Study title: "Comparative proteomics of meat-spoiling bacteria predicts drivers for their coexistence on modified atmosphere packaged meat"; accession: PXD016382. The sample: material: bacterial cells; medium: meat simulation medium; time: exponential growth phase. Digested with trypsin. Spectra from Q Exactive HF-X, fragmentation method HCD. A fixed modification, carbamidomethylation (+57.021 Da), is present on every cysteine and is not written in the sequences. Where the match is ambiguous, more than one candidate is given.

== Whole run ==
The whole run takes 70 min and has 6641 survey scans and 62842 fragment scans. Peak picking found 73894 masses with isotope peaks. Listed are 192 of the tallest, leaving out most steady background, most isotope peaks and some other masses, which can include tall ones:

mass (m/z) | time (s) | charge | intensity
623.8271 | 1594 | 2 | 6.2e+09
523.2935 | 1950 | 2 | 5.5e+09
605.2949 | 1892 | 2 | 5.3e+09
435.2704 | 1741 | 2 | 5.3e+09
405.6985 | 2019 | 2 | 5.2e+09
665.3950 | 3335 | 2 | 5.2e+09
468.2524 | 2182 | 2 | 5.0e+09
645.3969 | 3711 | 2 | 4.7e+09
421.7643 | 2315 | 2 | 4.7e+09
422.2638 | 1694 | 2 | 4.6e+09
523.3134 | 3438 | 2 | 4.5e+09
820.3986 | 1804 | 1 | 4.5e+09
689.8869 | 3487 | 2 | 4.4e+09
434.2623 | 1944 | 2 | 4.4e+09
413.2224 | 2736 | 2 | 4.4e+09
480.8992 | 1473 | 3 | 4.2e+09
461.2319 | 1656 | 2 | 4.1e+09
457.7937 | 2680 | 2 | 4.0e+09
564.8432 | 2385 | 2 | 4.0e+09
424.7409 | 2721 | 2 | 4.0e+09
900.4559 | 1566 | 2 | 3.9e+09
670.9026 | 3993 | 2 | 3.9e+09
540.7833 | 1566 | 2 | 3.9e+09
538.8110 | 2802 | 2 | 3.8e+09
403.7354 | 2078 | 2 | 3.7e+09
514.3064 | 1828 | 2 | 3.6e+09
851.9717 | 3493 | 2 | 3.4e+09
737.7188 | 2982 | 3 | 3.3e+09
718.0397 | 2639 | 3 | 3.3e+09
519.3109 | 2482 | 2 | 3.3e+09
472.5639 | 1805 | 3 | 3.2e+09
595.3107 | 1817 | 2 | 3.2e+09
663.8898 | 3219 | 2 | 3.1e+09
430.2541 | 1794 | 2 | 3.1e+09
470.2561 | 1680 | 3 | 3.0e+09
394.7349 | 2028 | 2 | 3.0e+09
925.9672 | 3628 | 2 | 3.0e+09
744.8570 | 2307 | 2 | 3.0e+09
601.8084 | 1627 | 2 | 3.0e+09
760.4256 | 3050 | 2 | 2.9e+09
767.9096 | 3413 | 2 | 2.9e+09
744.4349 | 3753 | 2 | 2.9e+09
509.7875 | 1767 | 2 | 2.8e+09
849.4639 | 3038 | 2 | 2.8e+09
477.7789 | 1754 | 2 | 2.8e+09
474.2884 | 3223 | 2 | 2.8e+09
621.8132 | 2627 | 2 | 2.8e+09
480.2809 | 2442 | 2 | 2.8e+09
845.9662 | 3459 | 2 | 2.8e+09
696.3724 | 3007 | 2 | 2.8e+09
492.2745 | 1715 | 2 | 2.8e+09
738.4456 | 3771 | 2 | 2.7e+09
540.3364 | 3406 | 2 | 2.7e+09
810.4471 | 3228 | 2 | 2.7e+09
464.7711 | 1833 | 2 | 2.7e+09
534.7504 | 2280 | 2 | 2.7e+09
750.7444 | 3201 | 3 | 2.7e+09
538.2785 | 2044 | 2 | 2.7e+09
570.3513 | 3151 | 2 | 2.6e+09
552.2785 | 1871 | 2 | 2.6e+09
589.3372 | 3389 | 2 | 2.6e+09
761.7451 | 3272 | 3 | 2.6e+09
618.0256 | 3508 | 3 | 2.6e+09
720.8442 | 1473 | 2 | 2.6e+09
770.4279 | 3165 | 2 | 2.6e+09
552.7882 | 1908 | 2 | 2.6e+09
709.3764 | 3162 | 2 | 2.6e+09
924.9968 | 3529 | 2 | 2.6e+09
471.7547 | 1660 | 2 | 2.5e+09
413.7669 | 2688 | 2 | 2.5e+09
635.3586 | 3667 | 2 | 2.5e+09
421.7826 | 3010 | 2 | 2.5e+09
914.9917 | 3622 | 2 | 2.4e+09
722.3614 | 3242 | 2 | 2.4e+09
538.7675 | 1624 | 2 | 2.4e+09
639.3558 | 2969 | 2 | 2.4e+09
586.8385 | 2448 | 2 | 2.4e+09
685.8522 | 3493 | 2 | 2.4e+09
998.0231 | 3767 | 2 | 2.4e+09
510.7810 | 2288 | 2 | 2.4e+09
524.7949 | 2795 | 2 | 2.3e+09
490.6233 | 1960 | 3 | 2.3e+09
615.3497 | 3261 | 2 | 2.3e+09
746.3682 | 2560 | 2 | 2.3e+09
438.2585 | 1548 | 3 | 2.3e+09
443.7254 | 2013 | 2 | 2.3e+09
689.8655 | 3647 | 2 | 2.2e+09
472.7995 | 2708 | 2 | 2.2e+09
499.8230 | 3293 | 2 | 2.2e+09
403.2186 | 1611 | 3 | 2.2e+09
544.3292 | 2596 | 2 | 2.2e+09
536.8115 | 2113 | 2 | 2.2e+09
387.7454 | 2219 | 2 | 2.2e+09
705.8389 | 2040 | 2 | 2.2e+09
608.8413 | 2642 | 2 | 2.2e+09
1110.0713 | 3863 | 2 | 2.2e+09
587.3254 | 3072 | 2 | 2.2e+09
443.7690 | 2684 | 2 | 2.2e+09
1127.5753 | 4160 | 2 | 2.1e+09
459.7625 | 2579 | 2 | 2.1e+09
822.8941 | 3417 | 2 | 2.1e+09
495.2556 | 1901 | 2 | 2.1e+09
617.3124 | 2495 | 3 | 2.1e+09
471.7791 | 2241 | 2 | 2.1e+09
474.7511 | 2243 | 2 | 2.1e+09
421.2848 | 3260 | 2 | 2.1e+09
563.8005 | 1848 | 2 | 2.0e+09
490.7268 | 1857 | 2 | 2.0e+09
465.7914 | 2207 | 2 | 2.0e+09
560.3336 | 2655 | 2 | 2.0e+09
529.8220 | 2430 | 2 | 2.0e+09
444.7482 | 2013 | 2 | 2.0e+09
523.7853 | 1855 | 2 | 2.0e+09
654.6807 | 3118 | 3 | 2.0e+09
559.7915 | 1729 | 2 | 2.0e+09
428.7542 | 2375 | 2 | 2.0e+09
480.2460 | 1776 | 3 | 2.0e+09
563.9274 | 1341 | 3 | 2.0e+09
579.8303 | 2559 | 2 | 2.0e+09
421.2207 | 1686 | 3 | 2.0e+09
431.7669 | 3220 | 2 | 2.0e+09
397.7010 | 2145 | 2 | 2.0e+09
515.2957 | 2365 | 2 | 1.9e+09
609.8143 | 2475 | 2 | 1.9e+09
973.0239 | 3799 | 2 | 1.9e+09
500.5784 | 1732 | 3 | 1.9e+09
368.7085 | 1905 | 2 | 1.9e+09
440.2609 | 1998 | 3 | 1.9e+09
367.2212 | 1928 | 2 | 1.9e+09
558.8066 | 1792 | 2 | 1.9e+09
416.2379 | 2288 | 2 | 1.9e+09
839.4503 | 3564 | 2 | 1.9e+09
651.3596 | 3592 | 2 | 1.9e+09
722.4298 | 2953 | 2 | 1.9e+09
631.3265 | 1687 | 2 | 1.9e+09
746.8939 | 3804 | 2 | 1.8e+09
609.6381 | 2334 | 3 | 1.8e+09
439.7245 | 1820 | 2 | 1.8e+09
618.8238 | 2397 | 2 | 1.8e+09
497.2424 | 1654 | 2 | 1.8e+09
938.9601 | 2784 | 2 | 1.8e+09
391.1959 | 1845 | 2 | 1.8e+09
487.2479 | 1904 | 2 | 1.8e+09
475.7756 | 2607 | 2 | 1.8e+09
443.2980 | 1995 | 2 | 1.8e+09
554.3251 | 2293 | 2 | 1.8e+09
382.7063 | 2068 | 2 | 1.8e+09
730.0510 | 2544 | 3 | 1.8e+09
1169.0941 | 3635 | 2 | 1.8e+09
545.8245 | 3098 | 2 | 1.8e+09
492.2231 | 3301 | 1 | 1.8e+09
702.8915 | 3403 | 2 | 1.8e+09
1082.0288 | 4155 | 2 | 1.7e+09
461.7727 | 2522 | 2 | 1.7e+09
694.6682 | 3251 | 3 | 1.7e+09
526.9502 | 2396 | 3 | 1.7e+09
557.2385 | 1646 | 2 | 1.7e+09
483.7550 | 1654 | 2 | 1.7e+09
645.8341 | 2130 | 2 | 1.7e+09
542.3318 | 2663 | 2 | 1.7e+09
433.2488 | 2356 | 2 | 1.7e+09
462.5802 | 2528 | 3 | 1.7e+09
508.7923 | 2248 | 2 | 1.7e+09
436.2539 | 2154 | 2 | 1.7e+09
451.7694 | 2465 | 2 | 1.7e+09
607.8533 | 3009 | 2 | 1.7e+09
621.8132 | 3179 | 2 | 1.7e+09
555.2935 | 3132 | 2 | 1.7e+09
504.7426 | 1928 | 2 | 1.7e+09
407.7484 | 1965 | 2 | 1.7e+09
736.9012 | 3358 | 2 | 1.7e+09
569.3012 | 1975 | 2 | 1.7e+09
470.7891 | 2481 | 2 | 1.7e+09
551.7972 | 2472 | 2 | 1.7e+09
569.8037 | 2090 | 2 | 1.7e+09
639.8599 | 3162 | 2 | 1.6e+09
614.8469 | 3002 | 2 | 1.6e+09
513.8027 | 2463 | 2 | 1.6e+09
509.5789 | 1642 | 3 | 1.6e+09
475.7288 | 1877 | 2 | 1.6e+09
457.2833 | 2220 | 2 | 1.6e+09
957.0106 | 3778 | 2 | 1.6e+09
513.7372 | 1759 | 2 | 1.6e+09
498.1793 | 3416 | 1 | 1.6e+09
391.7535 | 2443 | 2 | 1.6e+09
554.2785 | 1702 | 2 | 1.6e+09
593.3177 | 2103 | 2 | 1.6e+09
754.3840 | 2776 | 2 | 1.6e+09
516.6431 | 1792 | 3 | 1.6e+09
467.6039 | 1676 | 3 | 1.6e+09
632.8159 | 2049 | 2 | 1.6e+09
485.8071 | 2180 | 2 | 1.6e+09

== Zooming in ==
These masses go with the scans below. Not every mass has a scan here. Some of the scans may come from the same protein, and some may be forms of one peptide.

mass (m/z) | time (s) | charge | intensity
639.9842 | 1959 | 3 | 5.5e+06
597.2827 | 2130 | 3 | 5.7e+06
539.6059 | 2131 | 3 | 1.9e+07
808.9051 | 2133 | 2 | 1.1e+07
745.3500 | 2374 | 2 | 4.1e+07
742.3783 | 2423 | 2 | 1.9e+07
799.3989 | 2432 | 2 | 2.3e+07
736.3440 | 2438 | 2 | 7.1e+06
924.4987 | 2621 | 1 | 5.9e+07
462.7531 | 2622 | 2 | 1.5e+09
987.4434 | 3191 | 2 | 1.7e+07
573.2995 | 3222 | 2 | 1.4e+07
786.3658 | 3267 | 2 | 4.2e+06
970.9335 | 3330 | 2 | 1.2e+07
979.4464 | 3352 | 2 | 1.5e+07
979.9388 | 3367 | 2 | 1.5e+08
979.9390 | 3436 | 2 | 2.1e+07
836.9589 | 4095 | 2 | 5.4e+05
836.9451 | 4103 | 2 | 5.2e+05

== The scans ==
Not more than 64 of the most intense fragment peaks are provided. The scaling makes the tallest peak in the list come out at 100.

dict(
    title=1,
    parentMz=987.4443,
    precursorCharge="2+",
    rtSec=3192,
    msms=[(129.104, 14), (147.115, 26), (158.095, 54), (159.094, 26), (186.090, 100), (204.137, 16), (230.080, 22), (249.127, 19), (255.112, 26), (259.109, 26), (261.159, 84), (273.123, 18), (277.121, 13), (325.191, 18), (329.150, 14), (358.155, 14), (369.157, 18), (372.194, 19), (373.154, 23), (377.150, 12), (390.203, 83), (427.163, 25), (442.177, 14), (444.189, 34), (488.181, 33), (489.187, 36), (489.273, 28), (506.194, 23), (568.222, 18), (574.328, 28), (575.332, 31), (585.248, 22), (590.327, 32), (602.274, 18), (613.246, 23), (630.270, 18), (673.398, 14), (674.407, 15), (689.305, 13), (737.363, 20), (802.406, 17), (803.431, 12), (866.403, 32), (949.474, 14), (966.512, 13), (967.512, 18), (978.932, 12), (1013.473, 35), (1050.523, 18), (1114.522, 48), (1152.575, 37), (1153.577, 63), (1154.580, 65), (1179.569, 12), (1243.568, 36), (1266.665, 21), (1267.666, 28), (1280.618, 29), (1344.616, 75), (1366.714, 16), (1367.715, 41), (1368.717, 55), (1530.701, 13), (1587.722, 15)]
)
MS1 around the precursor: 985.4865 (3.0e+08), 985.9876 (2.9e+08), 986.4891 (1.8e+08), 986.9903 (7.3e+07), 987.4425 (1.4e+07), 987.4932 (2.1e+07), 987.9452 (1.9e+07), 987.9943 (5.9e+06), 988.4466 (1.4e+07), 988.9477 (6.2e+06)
Annotation: y1-H2O = 129.10, y1 = 147.12, a2 = 158.10, immonium W = 159.09, b2 = 186.09, y2 = 204.14, internal TF = 249.13, b3-H2O = 255.11, internal SNG = 259.11, y3 = 261.16, b3 = 273.12, internal FE = 277.12, internal NGW = 358.16, b4-H2O = 369.16, y4-H2O = 372.19, y4 = 390.20, b5-NH3 = 427.16, b5 = 444.19, y5 = 489.27, y6 = 590.33, a6 = 602.27, b6-NH3 = 613.25, b6 = 630.27, y7 = 737.36, y8-CH4SO = 802.41, y8 = 866.40, y9-CH4SO = 949.47, prec-NH3^2 = 978.93, y9 = 1013.47, y10-CH4SO = 1050.52, y10 = 1114.52, y11-CH4SO = 1179.57, y11 = 1243.57, y12-CH4SO = 1280.62, y12 = 1344.62, y13 = 1530.70, y14 = 1587.72
Best candidate: NASNGWTETFEM(ox)TVEGGK
Confidence in the match: 99%
Protein: Extracellular electron transfer flavoprotein PplA (pplA, A0AAW9K6Z1)

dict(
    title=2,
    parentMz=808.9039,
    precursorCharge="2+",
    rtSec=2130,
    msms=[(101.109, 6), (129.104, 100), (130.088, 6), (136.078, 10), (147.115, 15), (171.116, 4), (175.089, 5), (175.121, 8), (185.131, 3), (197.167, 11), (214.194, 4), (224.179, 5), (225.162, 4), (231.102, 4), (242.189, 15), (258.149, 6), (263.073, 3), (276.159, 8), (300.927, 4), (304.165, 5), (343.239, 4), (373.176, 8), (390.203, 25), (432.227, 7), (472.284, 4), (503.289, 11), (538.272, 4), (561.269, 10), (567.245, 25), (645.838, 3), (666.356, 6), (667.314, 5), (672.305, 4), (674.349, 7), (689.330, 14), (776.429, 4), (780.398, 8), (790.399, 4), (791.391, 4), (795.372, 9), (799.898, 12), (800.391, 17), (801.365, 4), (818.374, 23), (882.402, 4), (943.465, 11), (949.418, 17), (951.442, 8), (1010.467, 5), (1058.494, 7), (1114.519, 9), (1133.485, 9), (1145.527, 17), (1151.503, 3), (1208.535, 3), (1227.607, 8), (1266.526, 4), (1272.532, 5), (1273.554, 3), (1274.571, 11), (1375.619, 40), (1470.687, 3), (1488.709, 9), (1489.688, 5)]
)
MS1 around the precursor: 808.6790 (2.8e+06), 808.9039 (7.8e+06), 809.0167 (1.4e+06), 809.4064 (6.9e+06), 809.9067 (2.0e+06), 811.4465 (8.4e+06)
Annotation: a1 = 101.11, y1-H2O = 129.10, y1-NH3 = 130.09, immonium Y = 136.08, y1 = 147.12, a2 = 214.19, b2-H2O = 224.18, b2-NH3 = 225.16, internal TE = 231.10, b2 = 242.19, y2-H2O = 258.15, y2 = 276.16, b3 = 343.24, y3-NH3 = 373.18, y3 = 390.20, b4 = 472.28, y4 = 503.29, y5 = 666.36, b6 = 674.35, y6 = 780.40, prec-H2O^2 = 799.90, prec-NH3^2 = 800.39, y7 = 943.47, y8 = 1058.49, b9 = 1114.52, y9 = 1145.53, b10 = 1227.61, y10 = 1274.57, y11 = 1375.62, b12 = 1470.69, y12 = 1488.71
Best candidate: KITESDYNYINEK
Confidence in the match: 99%
Protein: Extracellular electron transfer flavoprotein PplA (pplA, A0AAW9K6Z1)

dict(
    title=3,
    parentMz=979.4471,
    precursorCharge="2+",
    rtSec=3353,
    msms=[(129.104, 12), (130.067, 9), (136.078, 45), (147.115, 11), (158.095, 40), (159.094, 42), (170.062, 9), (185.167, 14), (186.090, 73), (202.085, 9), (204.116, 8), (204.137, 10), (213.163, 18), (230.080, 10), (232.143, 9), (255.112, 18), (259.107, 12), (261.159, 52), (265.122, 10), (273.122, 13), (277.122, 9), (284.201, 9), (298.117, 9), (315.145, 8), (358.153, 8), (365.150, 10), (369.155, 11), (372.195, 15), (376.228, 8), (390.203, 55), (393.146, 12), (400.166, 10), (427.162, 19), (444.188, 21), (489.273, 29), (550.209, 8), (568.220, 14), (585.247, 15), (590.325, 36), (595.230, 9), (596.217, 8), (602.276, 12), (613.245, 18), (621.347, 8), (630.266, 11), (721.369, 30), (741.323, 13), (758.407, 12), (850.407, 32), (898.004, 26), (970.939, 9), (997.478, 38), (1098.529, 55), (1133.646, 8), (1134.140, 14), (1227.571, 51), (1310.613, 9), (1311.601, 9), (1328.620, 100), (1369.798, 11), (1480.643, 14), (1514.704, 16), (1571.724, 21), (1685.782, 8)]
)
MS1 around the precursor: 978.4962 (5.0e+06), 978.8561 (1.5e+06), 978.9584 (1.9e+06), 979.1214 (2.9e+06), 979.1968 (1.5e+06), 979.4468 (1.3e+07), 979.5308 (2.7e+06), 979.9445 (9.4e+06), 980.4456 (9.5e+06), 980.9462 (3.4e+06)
Relative to scan 1, the neutral mass is about 15.99 Da lighter. Recurring here: scan 1's b5, b6, y1, y2, y3, y4, y5 and y6. Shifted by that mass: that scan's y7 to 721.37, y8 to 850.41, y9 to 997.48, y10 to 1098.53, y11 to 1227.57.
Annotation: y1-H2O = 129.10, y1 = 147.12, a2 = 158.10, immonium W = 159.09, b2 = 186.09, internal SN = 202.09, y2 = 204.14, b3-H2O = 255.11, internal SNG = 259.11, y3 = 261.16, b3 = 273.12, internal FE = 277.12, internal NGW = 358.15, b4-H2O = 369.16, y4-H2O = 372.20, y4 = 390.20, b5-NH3 = 427.16, b5 = 444.19, y5 = 489.27, y6 = 590.33, a6 = 602.28, b6-NH3 = 613.25, b6 = 630.27, y7 = 721.37, y8 = 850.41, prec-NH3^2 = 970.94, y9 = 997.48, y10 = 1098.53, y11 = 1227.57, y12-H2O = 1310.61, y12-NH3 = 1311.60, y12 = 1328.62, y13 = 1514.70, y14 = 1571.72, y15 = 1685.78
Best candidate: NASNGWTETFEMTVEGGK
Confidence in the match: 99%
Protein: Extracellular electron transfer flavoprotein PplA (pplA, A0AAW9K6Z1)

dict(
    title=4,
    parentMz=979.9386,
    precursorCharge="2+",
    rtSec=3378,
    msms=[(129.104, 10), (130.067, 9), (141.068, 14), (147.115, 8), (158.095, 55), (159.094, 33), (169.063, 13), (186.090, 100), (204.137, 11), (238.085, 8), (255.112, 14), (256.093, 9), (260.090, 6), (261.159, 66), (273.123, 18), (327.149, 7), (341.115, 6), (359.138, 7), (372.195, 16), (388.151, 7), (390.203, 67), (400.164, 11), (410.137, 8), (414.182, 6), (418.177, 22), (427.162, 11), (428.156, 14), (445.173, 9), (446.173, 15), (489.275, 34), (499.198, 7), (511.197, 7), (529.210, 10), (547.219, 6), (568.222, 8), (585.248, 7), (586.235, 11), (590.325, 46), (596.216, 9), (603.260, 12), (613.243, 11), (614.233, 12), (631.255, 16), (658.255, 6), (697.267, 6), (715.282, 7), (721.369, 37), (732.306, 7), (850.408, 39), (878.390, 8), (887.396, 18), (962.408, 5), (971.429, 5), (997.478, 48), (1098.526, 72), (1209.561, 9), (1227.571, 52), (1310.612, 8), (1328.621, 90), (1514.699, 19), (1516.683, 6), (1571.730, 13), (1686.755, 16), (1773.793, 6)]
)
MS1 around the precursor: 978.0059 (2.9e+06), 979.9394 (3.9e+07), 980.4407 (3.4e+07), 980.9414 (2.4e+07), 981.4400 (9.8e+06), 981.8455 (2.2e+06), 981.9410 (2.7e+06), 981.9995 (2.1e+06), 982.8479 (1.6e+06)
Compared with scan 3, the neutral mass is about 0.98 Da heavier. Recurring here: scan 3's y7, y8, y9, y10, y11, y12, y13 and y14. Shifted by that mass: scan 3's b5 to 445.17, b6 to 631.26, y15 to 1686.76.
Annotation: y1-H2O = 129.10, y1 = 147.12, a2 = 158.10, immonium W = 159.09, b2-NH3 = 169.06, b2 = 186.09, y2 = 204.14, b3-H2O = 255.11, b3-NH3 = 256.09, internal SN(deam)G = 260.09, y3 = 261.16, b3 = 273.12, internal N(deam)GW = 359.14, y4-H2O = 372.20, b4 = 388.15, y4 = 390.20, b5-H2O = 427.16, b5 = 445.17, internal SN(deam)GW = 446.17, y5 = 489.28, y6 = 590.33, a6 = 603.26, b6-H2O = 613.24, b6-NH3 = 614.23, b6 = 631.26, b7-NH3 = 715.28, y7 = 721.37, b7 = 732.31, y8 = 850.41, y16-H2O^2 = 878.39, y16^2 = 887.40, prec-NH3^2 = 971.43, y9 = 997.48, y10 = 1098.53, y11-H2O = 1209.56, y11 = 1227.57, y12-H2O = 1310.61, y12 = 1328.62, y13 = 1514.70, y14 = 1571.73, y15 = 1686.76, y16 = 1773.79
Best candidate: NASN(deam)GWTETFEMTVEGGK
Confidence in the match: 99%
Protein: Extracellular electron transfer flavoprotein PplA (pplA, A0AAW9K6Z1)

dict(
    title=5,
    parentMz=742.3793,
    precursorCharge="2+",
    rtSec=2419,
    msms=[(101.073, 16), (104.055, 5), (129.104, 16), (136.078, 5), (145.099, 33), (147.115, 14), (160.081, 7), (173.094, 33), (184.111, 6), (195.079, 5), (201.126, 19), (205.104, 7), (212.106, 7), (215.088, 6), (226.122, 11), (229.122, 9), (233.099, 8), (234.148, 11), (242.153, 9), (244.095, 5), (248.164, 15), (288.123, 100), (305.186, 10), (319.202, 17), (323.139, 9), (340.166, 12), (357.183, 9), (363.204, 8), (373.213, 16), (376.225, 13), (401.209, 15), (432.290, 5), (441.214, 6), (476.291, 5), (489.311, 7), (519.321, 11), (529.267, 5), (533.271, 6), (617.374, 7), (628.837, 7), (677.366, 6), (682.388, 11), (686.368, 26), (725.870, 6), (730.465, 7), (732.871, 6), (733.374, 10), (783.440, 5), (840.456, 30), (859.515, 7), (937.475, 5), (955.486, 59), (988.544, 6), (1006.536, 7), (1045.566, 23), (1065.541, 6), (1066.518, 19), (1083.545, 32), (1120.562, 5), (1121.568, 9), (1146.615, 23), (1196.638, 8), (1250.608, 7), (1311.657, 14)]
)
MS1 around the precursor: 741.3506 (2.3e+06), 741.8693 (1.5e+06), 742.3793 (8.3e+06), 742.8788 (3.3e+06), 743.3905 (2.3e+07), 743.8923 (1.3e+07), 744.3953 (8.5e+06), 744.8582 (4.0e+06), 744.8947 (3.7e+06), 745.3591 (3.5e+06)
Annotation: immonium Q = 101.07, y1-H2O = 129.10, immonium Y = 136.08, a2 = 145.10, y1 = 147.12, b2 = 173.09, internal SL = 201.13, internal DL = 229.12, internal LQ = 242.15, internal QD = 244.10, y2 = 248.16, b3 = 288.12, y3 = 319.20, internal DLQ = 357.18, a4 = 373.21, b4 = 401.21, y4 = 432.29, y5 = 519.32, b5 = 529.27, y10-H2O^2 = 533.27, y6 = 682.39, prec-H2O^2 = 733.37, y7 = 783.44, y8 = 840.46, y9-H2O = 937.48, y9 = 955.49, y10-H2O = 1065.54, y10-NH3 = 1066.52, y10 = 1083.55, y11 = 1196.64, y12 = 1311.66
Best candidate: TADLQDGTYSLATK
Confidence in the match: 99%
Protein: Extracellular electron transfer flavoprotein PplA (pplA, A0AAW9K6Z1)

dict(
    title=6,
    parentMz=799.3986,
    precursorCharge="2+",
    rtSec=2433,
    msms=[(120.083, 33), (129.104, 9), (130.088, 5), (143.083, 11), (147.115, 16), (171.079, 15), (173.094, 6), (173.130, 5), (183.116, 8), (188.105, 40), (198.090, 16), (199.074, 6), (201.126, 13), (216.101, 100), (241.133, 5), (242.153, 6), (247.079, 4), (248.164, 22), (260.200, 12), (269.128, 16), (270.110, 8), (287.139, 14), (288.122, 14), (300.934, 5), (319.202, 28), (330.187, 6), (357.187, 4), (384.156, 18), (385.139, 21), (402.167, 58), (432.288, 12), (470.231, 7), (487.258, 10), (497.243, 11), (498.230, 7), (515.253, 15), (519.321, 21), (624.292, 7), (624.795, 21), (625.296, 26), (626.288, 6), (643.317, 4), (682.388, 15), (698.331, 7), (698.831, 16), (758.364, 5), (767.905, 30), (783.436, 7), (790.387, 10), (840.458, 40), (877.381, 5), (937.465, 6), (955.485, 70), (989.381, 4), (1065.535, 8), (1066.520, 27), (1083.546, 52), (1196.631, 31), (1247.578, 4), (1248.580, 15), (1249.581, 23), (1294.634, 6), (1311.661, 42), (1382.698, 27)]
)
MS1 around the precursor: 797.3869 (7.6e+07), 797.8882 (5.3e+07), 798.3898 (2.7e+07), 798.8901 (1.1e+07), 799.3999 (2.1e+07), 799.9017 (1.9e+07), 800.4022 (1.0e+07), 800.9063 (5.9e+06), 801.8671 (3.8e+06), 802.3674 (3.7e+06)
Against scan 5, this peptide measures about 114.04 Da heavier. Shared peaks include that scan's y5, y6, y7, y8, y9, y10, y11 and y12. Moved by the same mass: that scan's b2 to 287.14 (b3 here), b3 to 402.17 (b4 here), b4 to 515.25 (b5 here), b5 to 643.32 (b6 here).
Annotation: y1-H2O = 129.10, y1-NH3 = 130.09, y1 = 147.12, internal TA = 173.09, internal SL-CO = 173.13, internal SL-H2O = 183.12, a2 = 188.11, b2-H2O = 198.09, b2-NH3 = 199.07, internal SL = 201.13, b2 = 216.10, internal LQ = 242.15, y2 = 248.16, b3-H2O = 269.13, b3-NH3 = 270.11, b3 = 287.14, internal TAD = 288.12, y3 = 319.20, b4-H2O = 384.16, b4-NH3 = 385.14, b4 = 402.17, y4 = 432.29, a5 = 487.26, b5-H2O = 497.24, b5-NH3 = 498.23, b5 = 515.25, y5 = 519.32, b6-NH3 = 626.29, b6 = 643.32, y6 = 682.39, y7 = 783.44, prec-H2O^2 = 790.39, y8 = 840.46, y9 = 955.49, y10-H2O = 1065.54, y10-NH3 = 1066.52, y10 = 1083.55, y11 = 1196.63, y12-NH3 = 1294.63, y12 = 1311.66, y13 = 1382.70
Best candidate: NTADLQDGTYSLATK
Confidence in the match: 99%
Protein: Extracellular electron transfer flavoprotein PplA (pplA, A0AAW9K6Z1)

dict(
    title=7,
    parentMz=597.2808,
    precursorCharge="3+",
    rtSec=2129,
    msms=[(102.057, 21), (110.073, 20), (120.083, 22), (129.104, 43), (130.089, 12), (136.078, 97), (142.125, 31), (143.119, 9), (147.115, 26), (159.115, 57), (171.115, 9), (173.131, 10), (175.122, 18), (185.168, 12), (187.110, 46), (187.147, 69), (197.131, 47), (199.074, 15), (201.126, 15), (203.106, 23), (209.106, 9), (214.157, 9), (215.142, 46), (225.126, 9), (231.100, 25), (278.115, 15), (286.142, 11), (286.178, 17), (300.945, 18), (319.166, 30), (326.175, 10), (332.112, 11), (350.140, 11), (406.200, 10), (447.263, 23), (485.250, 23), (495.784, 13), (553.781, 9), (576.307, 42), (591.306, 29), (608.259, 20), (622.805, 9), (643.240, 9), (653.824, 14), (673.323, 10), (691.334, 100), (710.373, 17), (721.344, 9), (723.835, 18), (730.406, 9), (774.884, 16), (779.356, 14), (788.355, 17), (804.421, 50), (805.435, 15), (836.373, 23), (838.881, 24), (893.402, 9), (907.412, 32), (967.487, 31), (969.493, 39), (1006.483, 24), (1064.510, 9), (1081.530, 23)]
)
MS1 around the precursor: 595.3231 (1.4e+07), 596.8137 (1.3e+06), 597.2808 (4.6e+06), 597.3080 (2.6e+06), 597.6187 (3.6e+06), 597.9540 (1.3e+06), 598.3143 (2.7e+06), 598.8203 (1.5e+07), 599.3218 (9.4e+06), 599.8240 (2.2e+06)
Annotation: immonium E = 102.06, y1-H2O = 129.10, y1-NH3 = 130.09, immonium Y = 136.08, y1 = 147.12, a2 = 187.15, b2-H2O = 197.13, internal TE-CO = 203.11, b2 = 215.14, internal TE = 231.10, internal YN = 278.12, y3 = 319.17, b3-H2O = 326.18, internal ESD = 332.11, y4 = 447.26, y5 = 576.31, y10^2 = 622.81, y6-H2O = 673.32, y6 = 691.33, y12^2 = 723.84, y13-H2O^2 = 779.36, y13^2 = 788.36, y7 = 804.42, y14^2 = 838.88, y8 = 967.49, y9-NH3 = 1064.51, y9 = 1081.53
Best candidate: ITESDYNYIN(deam)EKGDK
Confidence in the match: 99%
Protein: Extracellular electron transfer flavoprotein PplA (pplA, A0AAW9K6Z1)

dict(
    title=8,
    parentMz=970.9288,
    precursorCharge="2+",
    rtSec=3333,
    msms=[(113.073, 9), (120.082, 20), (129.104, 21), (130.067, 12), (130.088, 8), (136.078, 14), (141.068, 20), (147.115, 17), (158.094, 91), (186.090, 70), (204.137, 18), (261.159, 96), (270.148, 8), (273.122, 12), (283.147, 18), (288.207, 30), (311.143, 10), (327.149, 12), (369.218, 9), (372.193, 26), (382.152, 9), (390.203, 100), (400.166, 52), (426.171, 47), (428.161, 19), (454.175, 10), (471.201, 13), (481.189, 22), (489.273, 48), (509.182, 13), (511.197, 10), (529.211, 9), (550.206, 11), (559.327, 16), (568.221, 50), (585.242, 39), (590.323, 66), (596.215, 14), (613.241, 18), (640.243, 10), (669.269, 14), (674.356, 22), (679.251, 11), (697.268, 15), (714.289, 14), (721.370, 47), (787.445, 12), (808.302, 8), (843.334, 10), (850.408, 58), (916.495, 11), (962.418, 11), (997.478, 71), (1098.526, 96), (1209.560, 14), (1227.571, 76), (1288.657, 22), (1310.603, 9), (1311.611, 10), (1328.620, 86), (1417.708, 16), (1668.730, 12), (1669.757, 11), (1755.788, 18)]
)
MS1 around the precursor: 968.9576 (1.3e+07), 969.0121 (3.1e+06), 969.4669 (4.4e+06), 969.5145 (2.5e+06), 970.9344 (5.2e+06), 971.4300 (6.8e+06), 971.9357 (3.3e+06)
Relative to scan 3, this peptide measures about 17.04 Da lighter. The peaks in common include that scan's y5, y6, y7, y8, y9, y10, y11 and y12. Shifted by that mass: that scan's b6 to 613.24, y15 to 1668.73.
Annotation: immonium F = 120.08, y1-H2O = 129.10, y1-NH3 = 130.09, y1 = 147.12, a2 = 158.09, b2 = 186.09, y2 = 204.14, y3 = 261.16, b3 = 273.12, y4-H2O = 372.19, y4 = 390.20, internal SN(-nh3)GW = 428.16, y5 = 489.27, y6 = 590.32, b6-NH3 = 596.22, b6 = 613.24, b7-NH3 = 697.27, b7 = 714.29, y7 = 721.37, b8 = 843.33, y8 = 850.41, prec-NH3^2 = 962.42, y9 = 997.48, y10 = 1098.53, y11-H2O = 1209.56, y11 = 1227.57, y12-H2O = 1310.60, y12-H2O M+1 = 1311.61, y12 = 1328.62, y15 = 1668.73, y16 = 1755.79
Best candidate: NASN(-nh3)GWTETFEMTVEGGK
Confidence in the match: 70%
Protein: Extracellular electron transfer flavoprotein PplA (pplA, A0AAW9K6Z1), if the peptide is right

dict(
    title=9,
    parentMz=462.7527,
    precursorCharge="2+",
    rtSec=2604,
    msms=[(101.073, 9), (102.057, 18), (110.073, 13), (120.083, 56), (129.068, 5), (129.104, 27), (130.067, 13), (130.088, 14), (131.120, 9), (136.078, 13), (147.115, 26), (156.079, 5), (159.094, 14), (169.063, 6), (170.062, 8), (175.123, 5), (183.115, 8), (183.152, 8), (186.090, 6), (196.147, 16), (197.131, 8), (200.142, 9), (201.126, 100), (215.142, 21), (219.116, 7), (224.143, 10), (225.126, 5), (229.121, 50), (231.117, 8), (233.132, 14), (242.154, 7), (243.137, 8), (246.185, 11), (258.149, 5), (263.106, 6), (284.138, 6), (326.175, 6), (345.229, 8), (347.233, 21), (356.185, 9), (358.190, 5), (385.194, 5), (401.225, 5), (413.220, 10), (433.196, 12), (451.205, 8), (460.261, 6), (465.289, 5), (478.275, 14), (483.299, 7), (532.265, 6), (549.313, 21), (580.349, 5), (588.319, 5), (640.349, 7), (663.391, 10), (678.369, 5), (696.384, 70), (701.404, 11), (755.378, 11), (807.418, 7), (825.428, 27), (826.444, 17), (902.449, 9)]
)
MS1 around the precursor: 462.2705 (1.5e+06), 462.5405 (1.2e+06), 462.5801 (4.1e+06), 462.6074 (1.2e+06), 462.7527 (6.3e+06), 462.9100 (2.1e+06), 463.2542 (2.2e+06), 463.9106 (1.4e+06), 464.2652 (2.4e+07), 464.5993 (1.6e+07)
Annotation: immonium E = 102.06, immonium F = 120.08, y1-H2O = 129.10, y1-NH3 = 130.09, y1 = 147.12, a2 = 201.13, internal FA = 219.12, b2 = 229.12, y2 = 246.19, y3 = 347.23, y7^2 = 413.22, internal FAMT = 451.21, y4-H2O = 460.26, y4 = 478.28, y5 = 549.31, y6-H2O = 678.37, y6 = 696.38, y7-H2O = 807.42, y7 = 825.43
Best candidate: VEFAMTVK
Confidence in the match: 99%
Protein: Extracellular electron transfer flavoprotein PplA (pplA, A0AAW9K6Z1)

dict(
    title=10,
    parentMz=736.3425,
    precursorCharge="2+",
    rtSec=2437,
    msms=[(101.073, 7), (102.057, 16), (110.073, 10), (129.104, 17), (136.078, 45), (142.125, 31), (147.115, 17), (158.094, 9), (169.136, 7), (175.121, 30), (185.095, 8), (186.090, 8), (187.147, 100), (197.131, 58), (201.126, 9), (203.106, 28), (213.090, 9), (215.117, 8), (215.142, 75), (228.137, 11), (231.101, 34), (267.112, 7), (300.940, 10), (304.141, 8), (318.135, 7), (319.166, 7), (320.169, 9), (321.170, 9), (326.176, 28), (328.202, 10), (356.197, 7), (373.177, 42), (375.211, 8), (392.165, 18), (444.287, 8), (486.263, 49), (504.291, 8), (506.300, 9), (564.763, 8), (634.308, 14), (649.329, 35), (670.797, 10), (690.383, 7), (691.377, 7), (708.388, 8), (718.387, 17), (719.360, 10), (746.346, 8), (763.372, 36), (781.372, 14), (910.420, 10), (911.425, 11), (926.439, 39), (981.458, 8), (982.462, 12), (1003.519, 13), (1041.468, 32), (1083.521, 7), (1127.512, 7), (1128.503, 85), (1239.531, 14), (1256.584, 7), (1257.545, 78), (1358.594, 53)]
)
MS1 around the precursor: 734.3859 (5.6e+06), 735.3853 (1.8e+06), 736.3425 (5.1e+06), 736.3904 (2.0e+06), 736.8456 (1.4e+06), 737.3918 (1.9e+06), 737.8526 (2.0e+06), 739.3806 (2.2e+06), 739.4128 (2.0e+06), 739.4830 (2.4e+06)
Compared with scan 7, the neutral mass is about 318.15 Da lighter. Shared peaks include scan 7's b2 and y1. Shifted by that mass: that scan's y6 to 373.18 (y3 here), y7 to 486.26 (y4 here), y8 to 649.33 (y5 here), y9 to 763.37 (y6 here).
Annotation: immonium E = 102.06, y1-H2O = 129.10, immonium Y = 136.08, y1 = 147.12, a2 = 187.15, b2-H2O = 197.13, internal TE-CO = 203.11, internal TE-H2O = 213.09, b2 = 215.14, internal TE = 231.10, internal TES = 318.14, b3-H2O = 326.18, y3 = 373.18, y4 = 486.26, y5 = 649.33, y11-H2O^2 = 670.80, y6-NH3 = 746.35, y6 = 763.37, y7 = 926.44, y8 = 1041.47, y9 = 1128.50, y10-H2O = 1239.53, y10 = 1257.55, y11 = 1358.59
Best candidate: ITESDYNYIN(-nh3)EK
Confidence in the match: 75%
Protein: Extracellular electron transfer flavoprotein PplA (pplA, A0AAW9K6Z1), if the peptide is right

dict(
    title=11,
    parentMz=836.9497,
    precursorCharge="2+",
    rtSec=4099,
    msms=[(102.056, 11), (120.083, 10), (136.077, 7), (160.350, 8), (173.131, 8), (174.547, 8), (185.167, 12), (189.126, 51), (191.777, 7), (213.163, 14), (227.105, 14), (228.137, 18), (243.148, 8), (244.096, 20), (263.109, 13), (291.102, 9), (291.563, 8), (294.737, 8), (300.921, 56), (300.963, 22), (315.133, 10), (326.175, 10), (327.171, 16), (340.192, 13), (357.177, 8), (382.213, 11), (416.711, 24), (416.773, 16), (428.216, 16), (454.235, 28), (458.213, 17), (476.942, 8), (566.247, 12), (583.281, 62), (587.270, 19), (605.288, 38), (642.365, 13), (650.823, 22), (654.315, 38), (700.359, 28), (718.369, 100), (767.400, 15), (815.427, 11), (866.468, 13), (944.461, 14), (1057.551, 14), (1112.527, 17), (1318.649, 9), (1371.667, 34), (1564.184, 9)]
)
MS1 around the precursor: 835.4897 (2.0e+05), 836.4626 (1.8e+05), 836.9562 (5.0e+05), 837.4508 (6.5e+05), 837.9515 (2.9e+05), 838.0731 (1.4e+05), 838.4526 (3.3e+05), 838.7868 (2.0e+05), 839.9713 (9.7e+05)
Annotation: immonium E = 102.06, immonium F = 120.08, y2 = 189.13, a3 = 228.14, internal NEA = 315.13, b4 = 327.17, internal IPE = 340.19, internal PELN = 454.24, b5 = 458.21, internal PELNE = 583.28, b6-H2O = 587.27, b6 = 605.29, internal PELNEA = 654.32, b7-H2O = 700.36, b7 = 718.37, b8 = 815.43, b9 = 944.46, b10 = 1057.55, b13 = 1371.67
Best candidate: TGPAMFIPELNEALVA
Confidence in the match: 99%
Protein: Extracellular electron transfer flavoprotein PplA (pplA, A0AAW9K6Z1)

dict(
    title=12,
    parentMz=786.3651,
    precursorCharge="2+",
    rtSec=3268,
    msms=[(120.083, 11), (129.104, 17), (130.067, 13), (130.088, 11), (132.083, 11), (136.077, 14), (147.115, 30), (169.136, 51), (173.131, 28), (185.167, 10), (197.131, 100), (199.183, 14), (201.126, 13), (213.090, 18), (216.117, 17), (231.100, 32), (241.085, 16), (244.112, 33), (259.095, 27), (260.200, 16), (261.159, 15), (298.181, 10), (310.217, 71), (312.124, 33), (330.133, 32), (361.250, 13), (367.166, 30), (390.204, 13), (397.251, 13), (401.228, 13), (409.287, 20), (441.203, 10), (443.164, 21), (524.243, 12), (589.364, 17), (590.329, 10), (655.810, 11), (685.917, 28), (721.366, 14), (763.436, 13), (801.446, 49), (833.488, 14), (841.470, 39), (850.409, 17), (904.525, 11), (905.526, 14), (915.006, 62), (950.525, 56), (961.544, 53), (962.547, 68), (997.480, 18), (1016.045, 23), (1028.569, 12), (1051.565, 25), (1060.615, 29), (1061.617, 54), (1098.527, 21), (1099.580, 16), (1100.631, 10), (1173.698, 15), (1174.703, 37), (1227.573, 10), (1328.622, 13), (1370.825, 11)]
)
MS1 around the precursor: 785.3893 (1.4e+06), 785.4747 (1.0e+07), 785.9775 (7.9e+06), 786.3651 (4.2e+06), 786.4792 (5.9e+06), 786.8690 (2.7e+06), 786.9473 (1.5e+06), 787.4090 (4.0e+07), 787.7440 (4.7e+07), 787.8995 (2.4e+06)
Against scan 3, the neutral mass is about 386.16 Da lighter. Shared peaks include scan 3's y4, y6, y7, y8, y9, y10, y11 and y12.
Annotation: immonium F = 120.08, y1-H2O = 129.10, y1-NH3 = 130.09, y1 = 147.12, a2 = 216.12, b2 = 244.11, y3 = 261.16, y4 = 390.20, y6 = 590.33, y12-H2O^2 = 655.81, y7 = 721.37, y8 = 850.41, y9 = 997.48, y10 = 1098.53, y11 = 1227.57, y12 = 1328.62
Best candidate: GWTETFEMTVEGGK
Confidence in the match: 90%
Protein: Extracellular electron transfer flavoprotein PplA (pplA, A0AAW9K6Z1)

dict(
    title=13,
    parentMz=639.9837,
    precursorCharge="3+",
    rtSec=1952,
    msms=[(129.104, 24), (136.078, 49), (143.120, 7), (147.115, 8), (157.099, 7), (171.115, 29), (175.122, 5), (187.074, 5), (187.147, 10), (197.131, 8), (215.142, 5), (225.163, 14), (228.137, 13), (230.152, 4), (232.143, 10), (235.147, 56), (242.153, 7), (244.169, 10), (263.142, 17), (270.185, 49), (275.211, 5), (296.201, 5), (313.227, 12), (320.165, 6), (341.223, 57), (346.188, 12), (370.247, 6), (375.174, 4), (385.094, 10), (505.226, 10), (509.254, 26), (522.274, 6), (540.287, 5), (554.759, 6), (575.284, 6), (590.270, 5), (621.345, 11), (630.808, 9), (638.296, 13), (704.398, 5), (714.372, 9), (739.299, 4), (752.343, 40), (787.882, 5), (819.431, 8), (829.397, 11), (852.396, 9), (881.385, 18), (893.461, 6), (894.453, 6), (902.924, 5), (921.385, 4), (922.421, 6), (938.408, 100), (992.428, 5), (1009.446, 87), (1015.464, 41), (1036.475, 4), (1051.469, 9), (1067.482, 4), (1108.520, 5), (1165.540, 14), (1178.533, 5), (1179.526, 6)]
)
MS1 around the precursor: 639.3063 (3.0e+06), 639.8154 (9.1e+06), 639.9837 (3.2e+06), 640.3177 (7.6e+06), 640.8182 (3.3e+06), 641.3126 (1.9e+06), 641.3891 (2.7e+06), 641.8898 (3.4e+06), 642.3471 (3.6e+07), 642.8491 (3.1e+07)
Relative to scan 7, this peptide measures about 128.11 Da heavier. Shared peaks include scan 7's b2 and y1. Shifted by that mass, divided by the ion's charge: that scan's y6 to 819.43 (y7 here), y12^2 to 787.88 (y13^2 here), y13^2 to 852.40 (y14^2 here), y14^2 to 902.92 (y15^2 here).
Annotation: y1-H2O = 129.10, immonium Y = 136.08, y1 = 147.12, a2 = 187.15, b2-H2O = 197.13, b2 = 215.14, y2 = 275.21, y6 = 704.40, y13^2 = 787.88, y7 = 819.43, y14^2 = 852.40, y15^2 = 902.92
Best candidate: ITESDYNYIN(deam)EKGDKK
Confidence in the match: 80%
Protein: Extracellular electron transfer flavoprotein PplA (pplA, A0AAW9K6Z1), if the peptide is right

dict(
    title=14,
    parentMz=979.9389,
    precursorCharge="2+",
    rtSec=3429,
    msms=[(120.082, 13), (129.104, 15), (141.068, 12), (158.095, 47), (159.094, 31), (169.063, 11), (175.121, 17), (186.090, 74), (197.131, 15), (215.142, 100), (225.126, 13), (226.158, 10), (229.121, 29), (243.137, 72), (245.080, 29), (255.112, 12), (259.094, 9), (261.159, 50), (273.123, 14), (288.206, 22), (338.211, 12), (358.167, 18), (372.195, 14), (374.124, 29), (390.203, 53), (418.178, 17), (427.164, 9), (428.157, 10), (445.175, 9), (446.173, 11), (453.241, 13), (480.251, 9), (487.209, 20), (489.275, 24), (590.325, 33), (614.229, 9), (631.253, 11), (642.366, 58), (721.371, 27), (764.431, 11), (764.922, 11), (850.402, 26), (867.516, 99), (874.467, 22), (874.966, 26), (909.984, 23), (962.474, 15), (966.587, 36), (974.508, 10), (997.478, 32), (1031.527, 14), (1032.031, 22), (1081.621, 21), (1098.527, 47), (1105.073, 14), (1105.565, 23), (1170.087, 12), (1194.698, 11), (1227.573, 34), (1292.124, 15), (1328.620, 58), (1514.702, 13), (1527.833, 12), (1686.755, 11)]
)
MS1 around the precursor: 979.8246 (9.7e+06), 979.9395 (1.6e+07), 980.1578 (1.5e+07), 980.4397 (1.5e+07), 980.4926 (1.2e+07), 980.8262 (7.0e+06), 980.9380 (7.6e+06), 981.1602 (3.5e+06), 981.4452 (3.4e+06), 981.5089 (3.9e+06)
The same precursor as scan 4. Shared peaks include that scan's y7, y8, y9, y10, y11, y12, y13 and y15.
Annotation: immonium F = 120.08, y1-H2O = 129.10, a2 = 158.10, immonium W = 159.09, b2-NH3 = 169.06, b2 = 186.09, b3-H2O = 255.11, y3 = 261.16, b3 = 273.12, y4-H2O = 372.20, y4 = 390.20, b5-H2O = 427.16, b5 = 445.18, internal SN(deam)GW = 446.17, y5 = 489.28, y6 = 590.33, b6-NH3 = 614.23, b6 = 631.25, y7 = 721.37, y8 = 850.40, y9 = 997.48, y10 = 1098.53, y11 = 1227.57, y12 = 1328.62, y13 = 1514.70, y15 = 1686.76
Best candidate: NASN(deam)GWTETFEMTVEGGK
Confidence in the match: 98%
Protein: Extracellular electron transfer flavoprotein PplA (pplA, A0AAW9K6Z1)

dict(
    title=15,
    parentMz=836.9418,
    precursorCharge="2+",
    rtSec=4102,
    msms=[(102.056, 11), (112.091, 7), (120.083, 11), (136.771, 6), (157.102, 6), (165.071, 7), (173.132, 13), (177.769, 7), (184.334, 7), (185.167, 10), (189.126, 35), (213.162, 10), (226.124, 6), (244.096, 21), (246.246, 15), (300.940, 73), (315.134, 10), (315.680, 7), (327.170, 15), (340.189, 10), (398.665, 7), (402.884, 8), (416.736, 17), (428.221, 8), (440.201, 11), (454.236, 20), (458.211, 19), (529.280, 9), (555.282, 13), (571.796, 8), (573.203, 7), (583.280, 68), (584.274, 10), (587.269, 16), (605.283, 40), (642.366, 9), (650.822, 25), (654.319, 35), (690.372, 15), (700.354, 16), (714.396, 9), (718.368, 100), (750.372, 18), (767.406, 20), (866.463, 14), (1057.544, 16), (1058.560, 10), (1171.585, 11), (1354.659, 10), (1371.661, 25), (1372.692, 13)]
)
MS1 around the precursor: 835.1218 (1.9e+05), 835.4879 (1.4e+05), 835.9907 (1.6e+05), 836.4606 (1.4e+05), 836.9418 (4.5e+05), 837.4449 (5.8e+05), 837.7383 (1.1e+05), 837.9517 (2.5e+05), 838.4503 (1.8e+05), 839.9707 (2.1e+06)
The same precursor as scan 11 and at about the same time. The peaks in common include that scan's b4, b5, b6, b7, b10, b13 and y2.
Annotation: immonium E = 102.06, immonium F = 120.08, y2 = 189.13, internal NEA = 315.13, b4 = 327.17, internal IPE = 340.19, internal LNEA = 428.22, b5-H2O = 440.20, internal PELN = 454.24, b5 = 458.21, internal PELNE = 583.28, b6-H2O = 587.27, b6 = 605.28, internal PELNEA = 654.32, a7 = 690.37, b7-H2O = 700.35, b7 = 718.37, b10 = 1057.54, b11 = 1171.59, b13-NH3 = 1354.66, b13 = 1371.66
Best candidate: TGPAMFIPELNEALVA
Confidence in the match: 99%
Protein: Extracellular electron transfer flavoprotein PplA (pplA, A0AAW9K6Z1)

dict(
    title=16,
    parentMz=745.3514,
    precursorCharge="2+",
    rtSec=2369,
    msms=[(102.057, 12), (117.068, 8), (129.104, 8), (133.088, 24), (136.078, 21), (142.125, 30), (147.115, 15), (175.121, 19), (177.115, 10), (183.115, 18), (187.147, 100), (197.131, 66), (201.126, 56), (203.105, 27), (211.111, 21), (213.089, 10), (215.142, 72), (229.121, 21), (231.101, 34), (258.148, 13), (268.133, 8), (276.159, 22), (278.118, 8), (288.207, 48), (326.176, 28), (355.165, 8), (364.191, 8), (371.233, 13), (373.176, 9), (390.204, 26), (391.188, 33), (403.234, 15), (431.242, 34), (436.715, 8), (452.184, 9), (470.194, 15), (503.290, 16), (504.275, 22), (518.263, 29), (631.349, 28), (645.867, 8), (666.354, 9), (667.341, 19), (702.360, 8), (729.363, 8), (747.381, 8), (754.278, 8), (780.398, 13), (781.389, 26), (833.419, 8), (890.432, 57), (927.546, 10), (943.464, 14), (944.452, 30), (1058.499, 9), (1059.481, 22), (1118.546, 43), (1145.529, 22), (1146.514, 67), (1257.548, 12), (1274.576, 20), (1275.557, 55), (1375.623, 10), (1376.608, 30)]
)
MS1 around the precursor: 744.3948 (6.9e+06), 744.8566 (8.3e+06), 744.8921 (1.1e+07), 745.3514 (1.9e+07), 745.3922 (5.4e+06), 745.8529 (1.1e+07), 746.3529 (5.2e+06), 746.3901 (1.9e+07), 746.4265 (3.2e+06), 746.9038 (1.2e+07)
Annotation: immonium E = 102.06, y1-H2O = 129.10, immonium Y = 136.08, y1 = 147.12, a2 = 187.15, b2-H2O = 197.13, internal IN(deam)-CO = 201.13, internal TE-CO = 203.11, internal TE-H2O = 213.09, b2 = 215.14, internal IN(deam) = 229.12, internal TE = 231.10, y2-H2O = 258.15, y2 = 276.16, internal YN = 278.12, b3-H2O = 326.18, y3-H2O = 373.18, y3 = 391.19, y4 = 504.28, y5 = 667.34, y6 = 781.39, y7 = 944.45, y8 = 1059.48, y9 = 1146.51, y10-H2O = 1257.55, y10 = 1275.56, y11 = 1376.61
Best candidate: ITESDYNYIN(deam)EK
Confidence in the match: 50%
Close rivals: ITESDYN(deam)YINEK, 45%
Protein: Extracellular electron transfer flavoprotein PplA (pplA, A0AAW9K6Z1)

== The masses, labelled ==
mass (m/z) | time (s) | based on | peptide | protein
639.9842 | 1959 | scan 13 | ITESDYNYIN(deam)EKGDKK (uncertain) | pplA, if the peptide is right
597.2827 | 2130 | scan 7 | ITESDYNYIN(deam)EKGDK | pplA
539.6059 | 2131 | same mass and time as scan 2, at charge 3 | KITESDYNYINEK | pplA
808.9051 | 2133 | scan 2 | KITESDYNYINEK | pplA
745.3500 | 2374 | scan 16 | ITESDYNYIN(deam)EK (site uncertain) | pplA
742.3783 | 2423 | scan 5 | TADLQDGTYSLATK | pplA
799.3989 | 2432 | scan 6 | NTADLQDGTYSLATK | pplA
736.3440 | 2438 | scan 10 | ITESDYNYIN(-nh3)EK (uncertain) | pplA, if the peptide is right
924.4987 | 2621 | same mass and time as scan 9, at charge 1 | VEFAMTVK | pplA
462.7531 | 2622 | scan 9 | VEFAMTVK | pplA
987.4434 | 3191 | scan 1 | NASNGWTETFEM(ox)TVEGGK | pplA
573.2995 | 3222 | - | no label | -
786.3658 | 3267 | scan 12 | GWTETFEMTVEGGK | pplA
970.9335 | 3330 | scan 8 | NASN(-nh3)GWTETFEMTVEGGK (uncertain) | pplA, if the peptide is right
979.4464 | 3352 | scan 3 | NASNGWTETFEMTVEGGK | pplA
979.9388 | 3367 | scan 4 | NASN(deam)GWTETFEMTVEGGK | pplA
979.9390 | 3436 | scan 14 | NASN(deam)GWTETFEMTVEGGK | pplA
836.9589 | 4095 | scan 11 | TGPAMFIPELNEALVA | pplA
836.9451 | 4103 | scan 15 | TGPAMFIPELNEALVA | pplA

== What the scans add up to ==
- Scans 1, 2, 3, 4, 5, 6, 7, 9, 11, 12, 14, 15 and 16: 9 peptides of Extracellular electron transfer flavoprotein PplA (pplA, A0AAW9K6Z1). These scans cover residues 83-90, 93-108, 125-140 and 183-215 of its 312 residues. Scans 8, 10 and 13 may belong here too.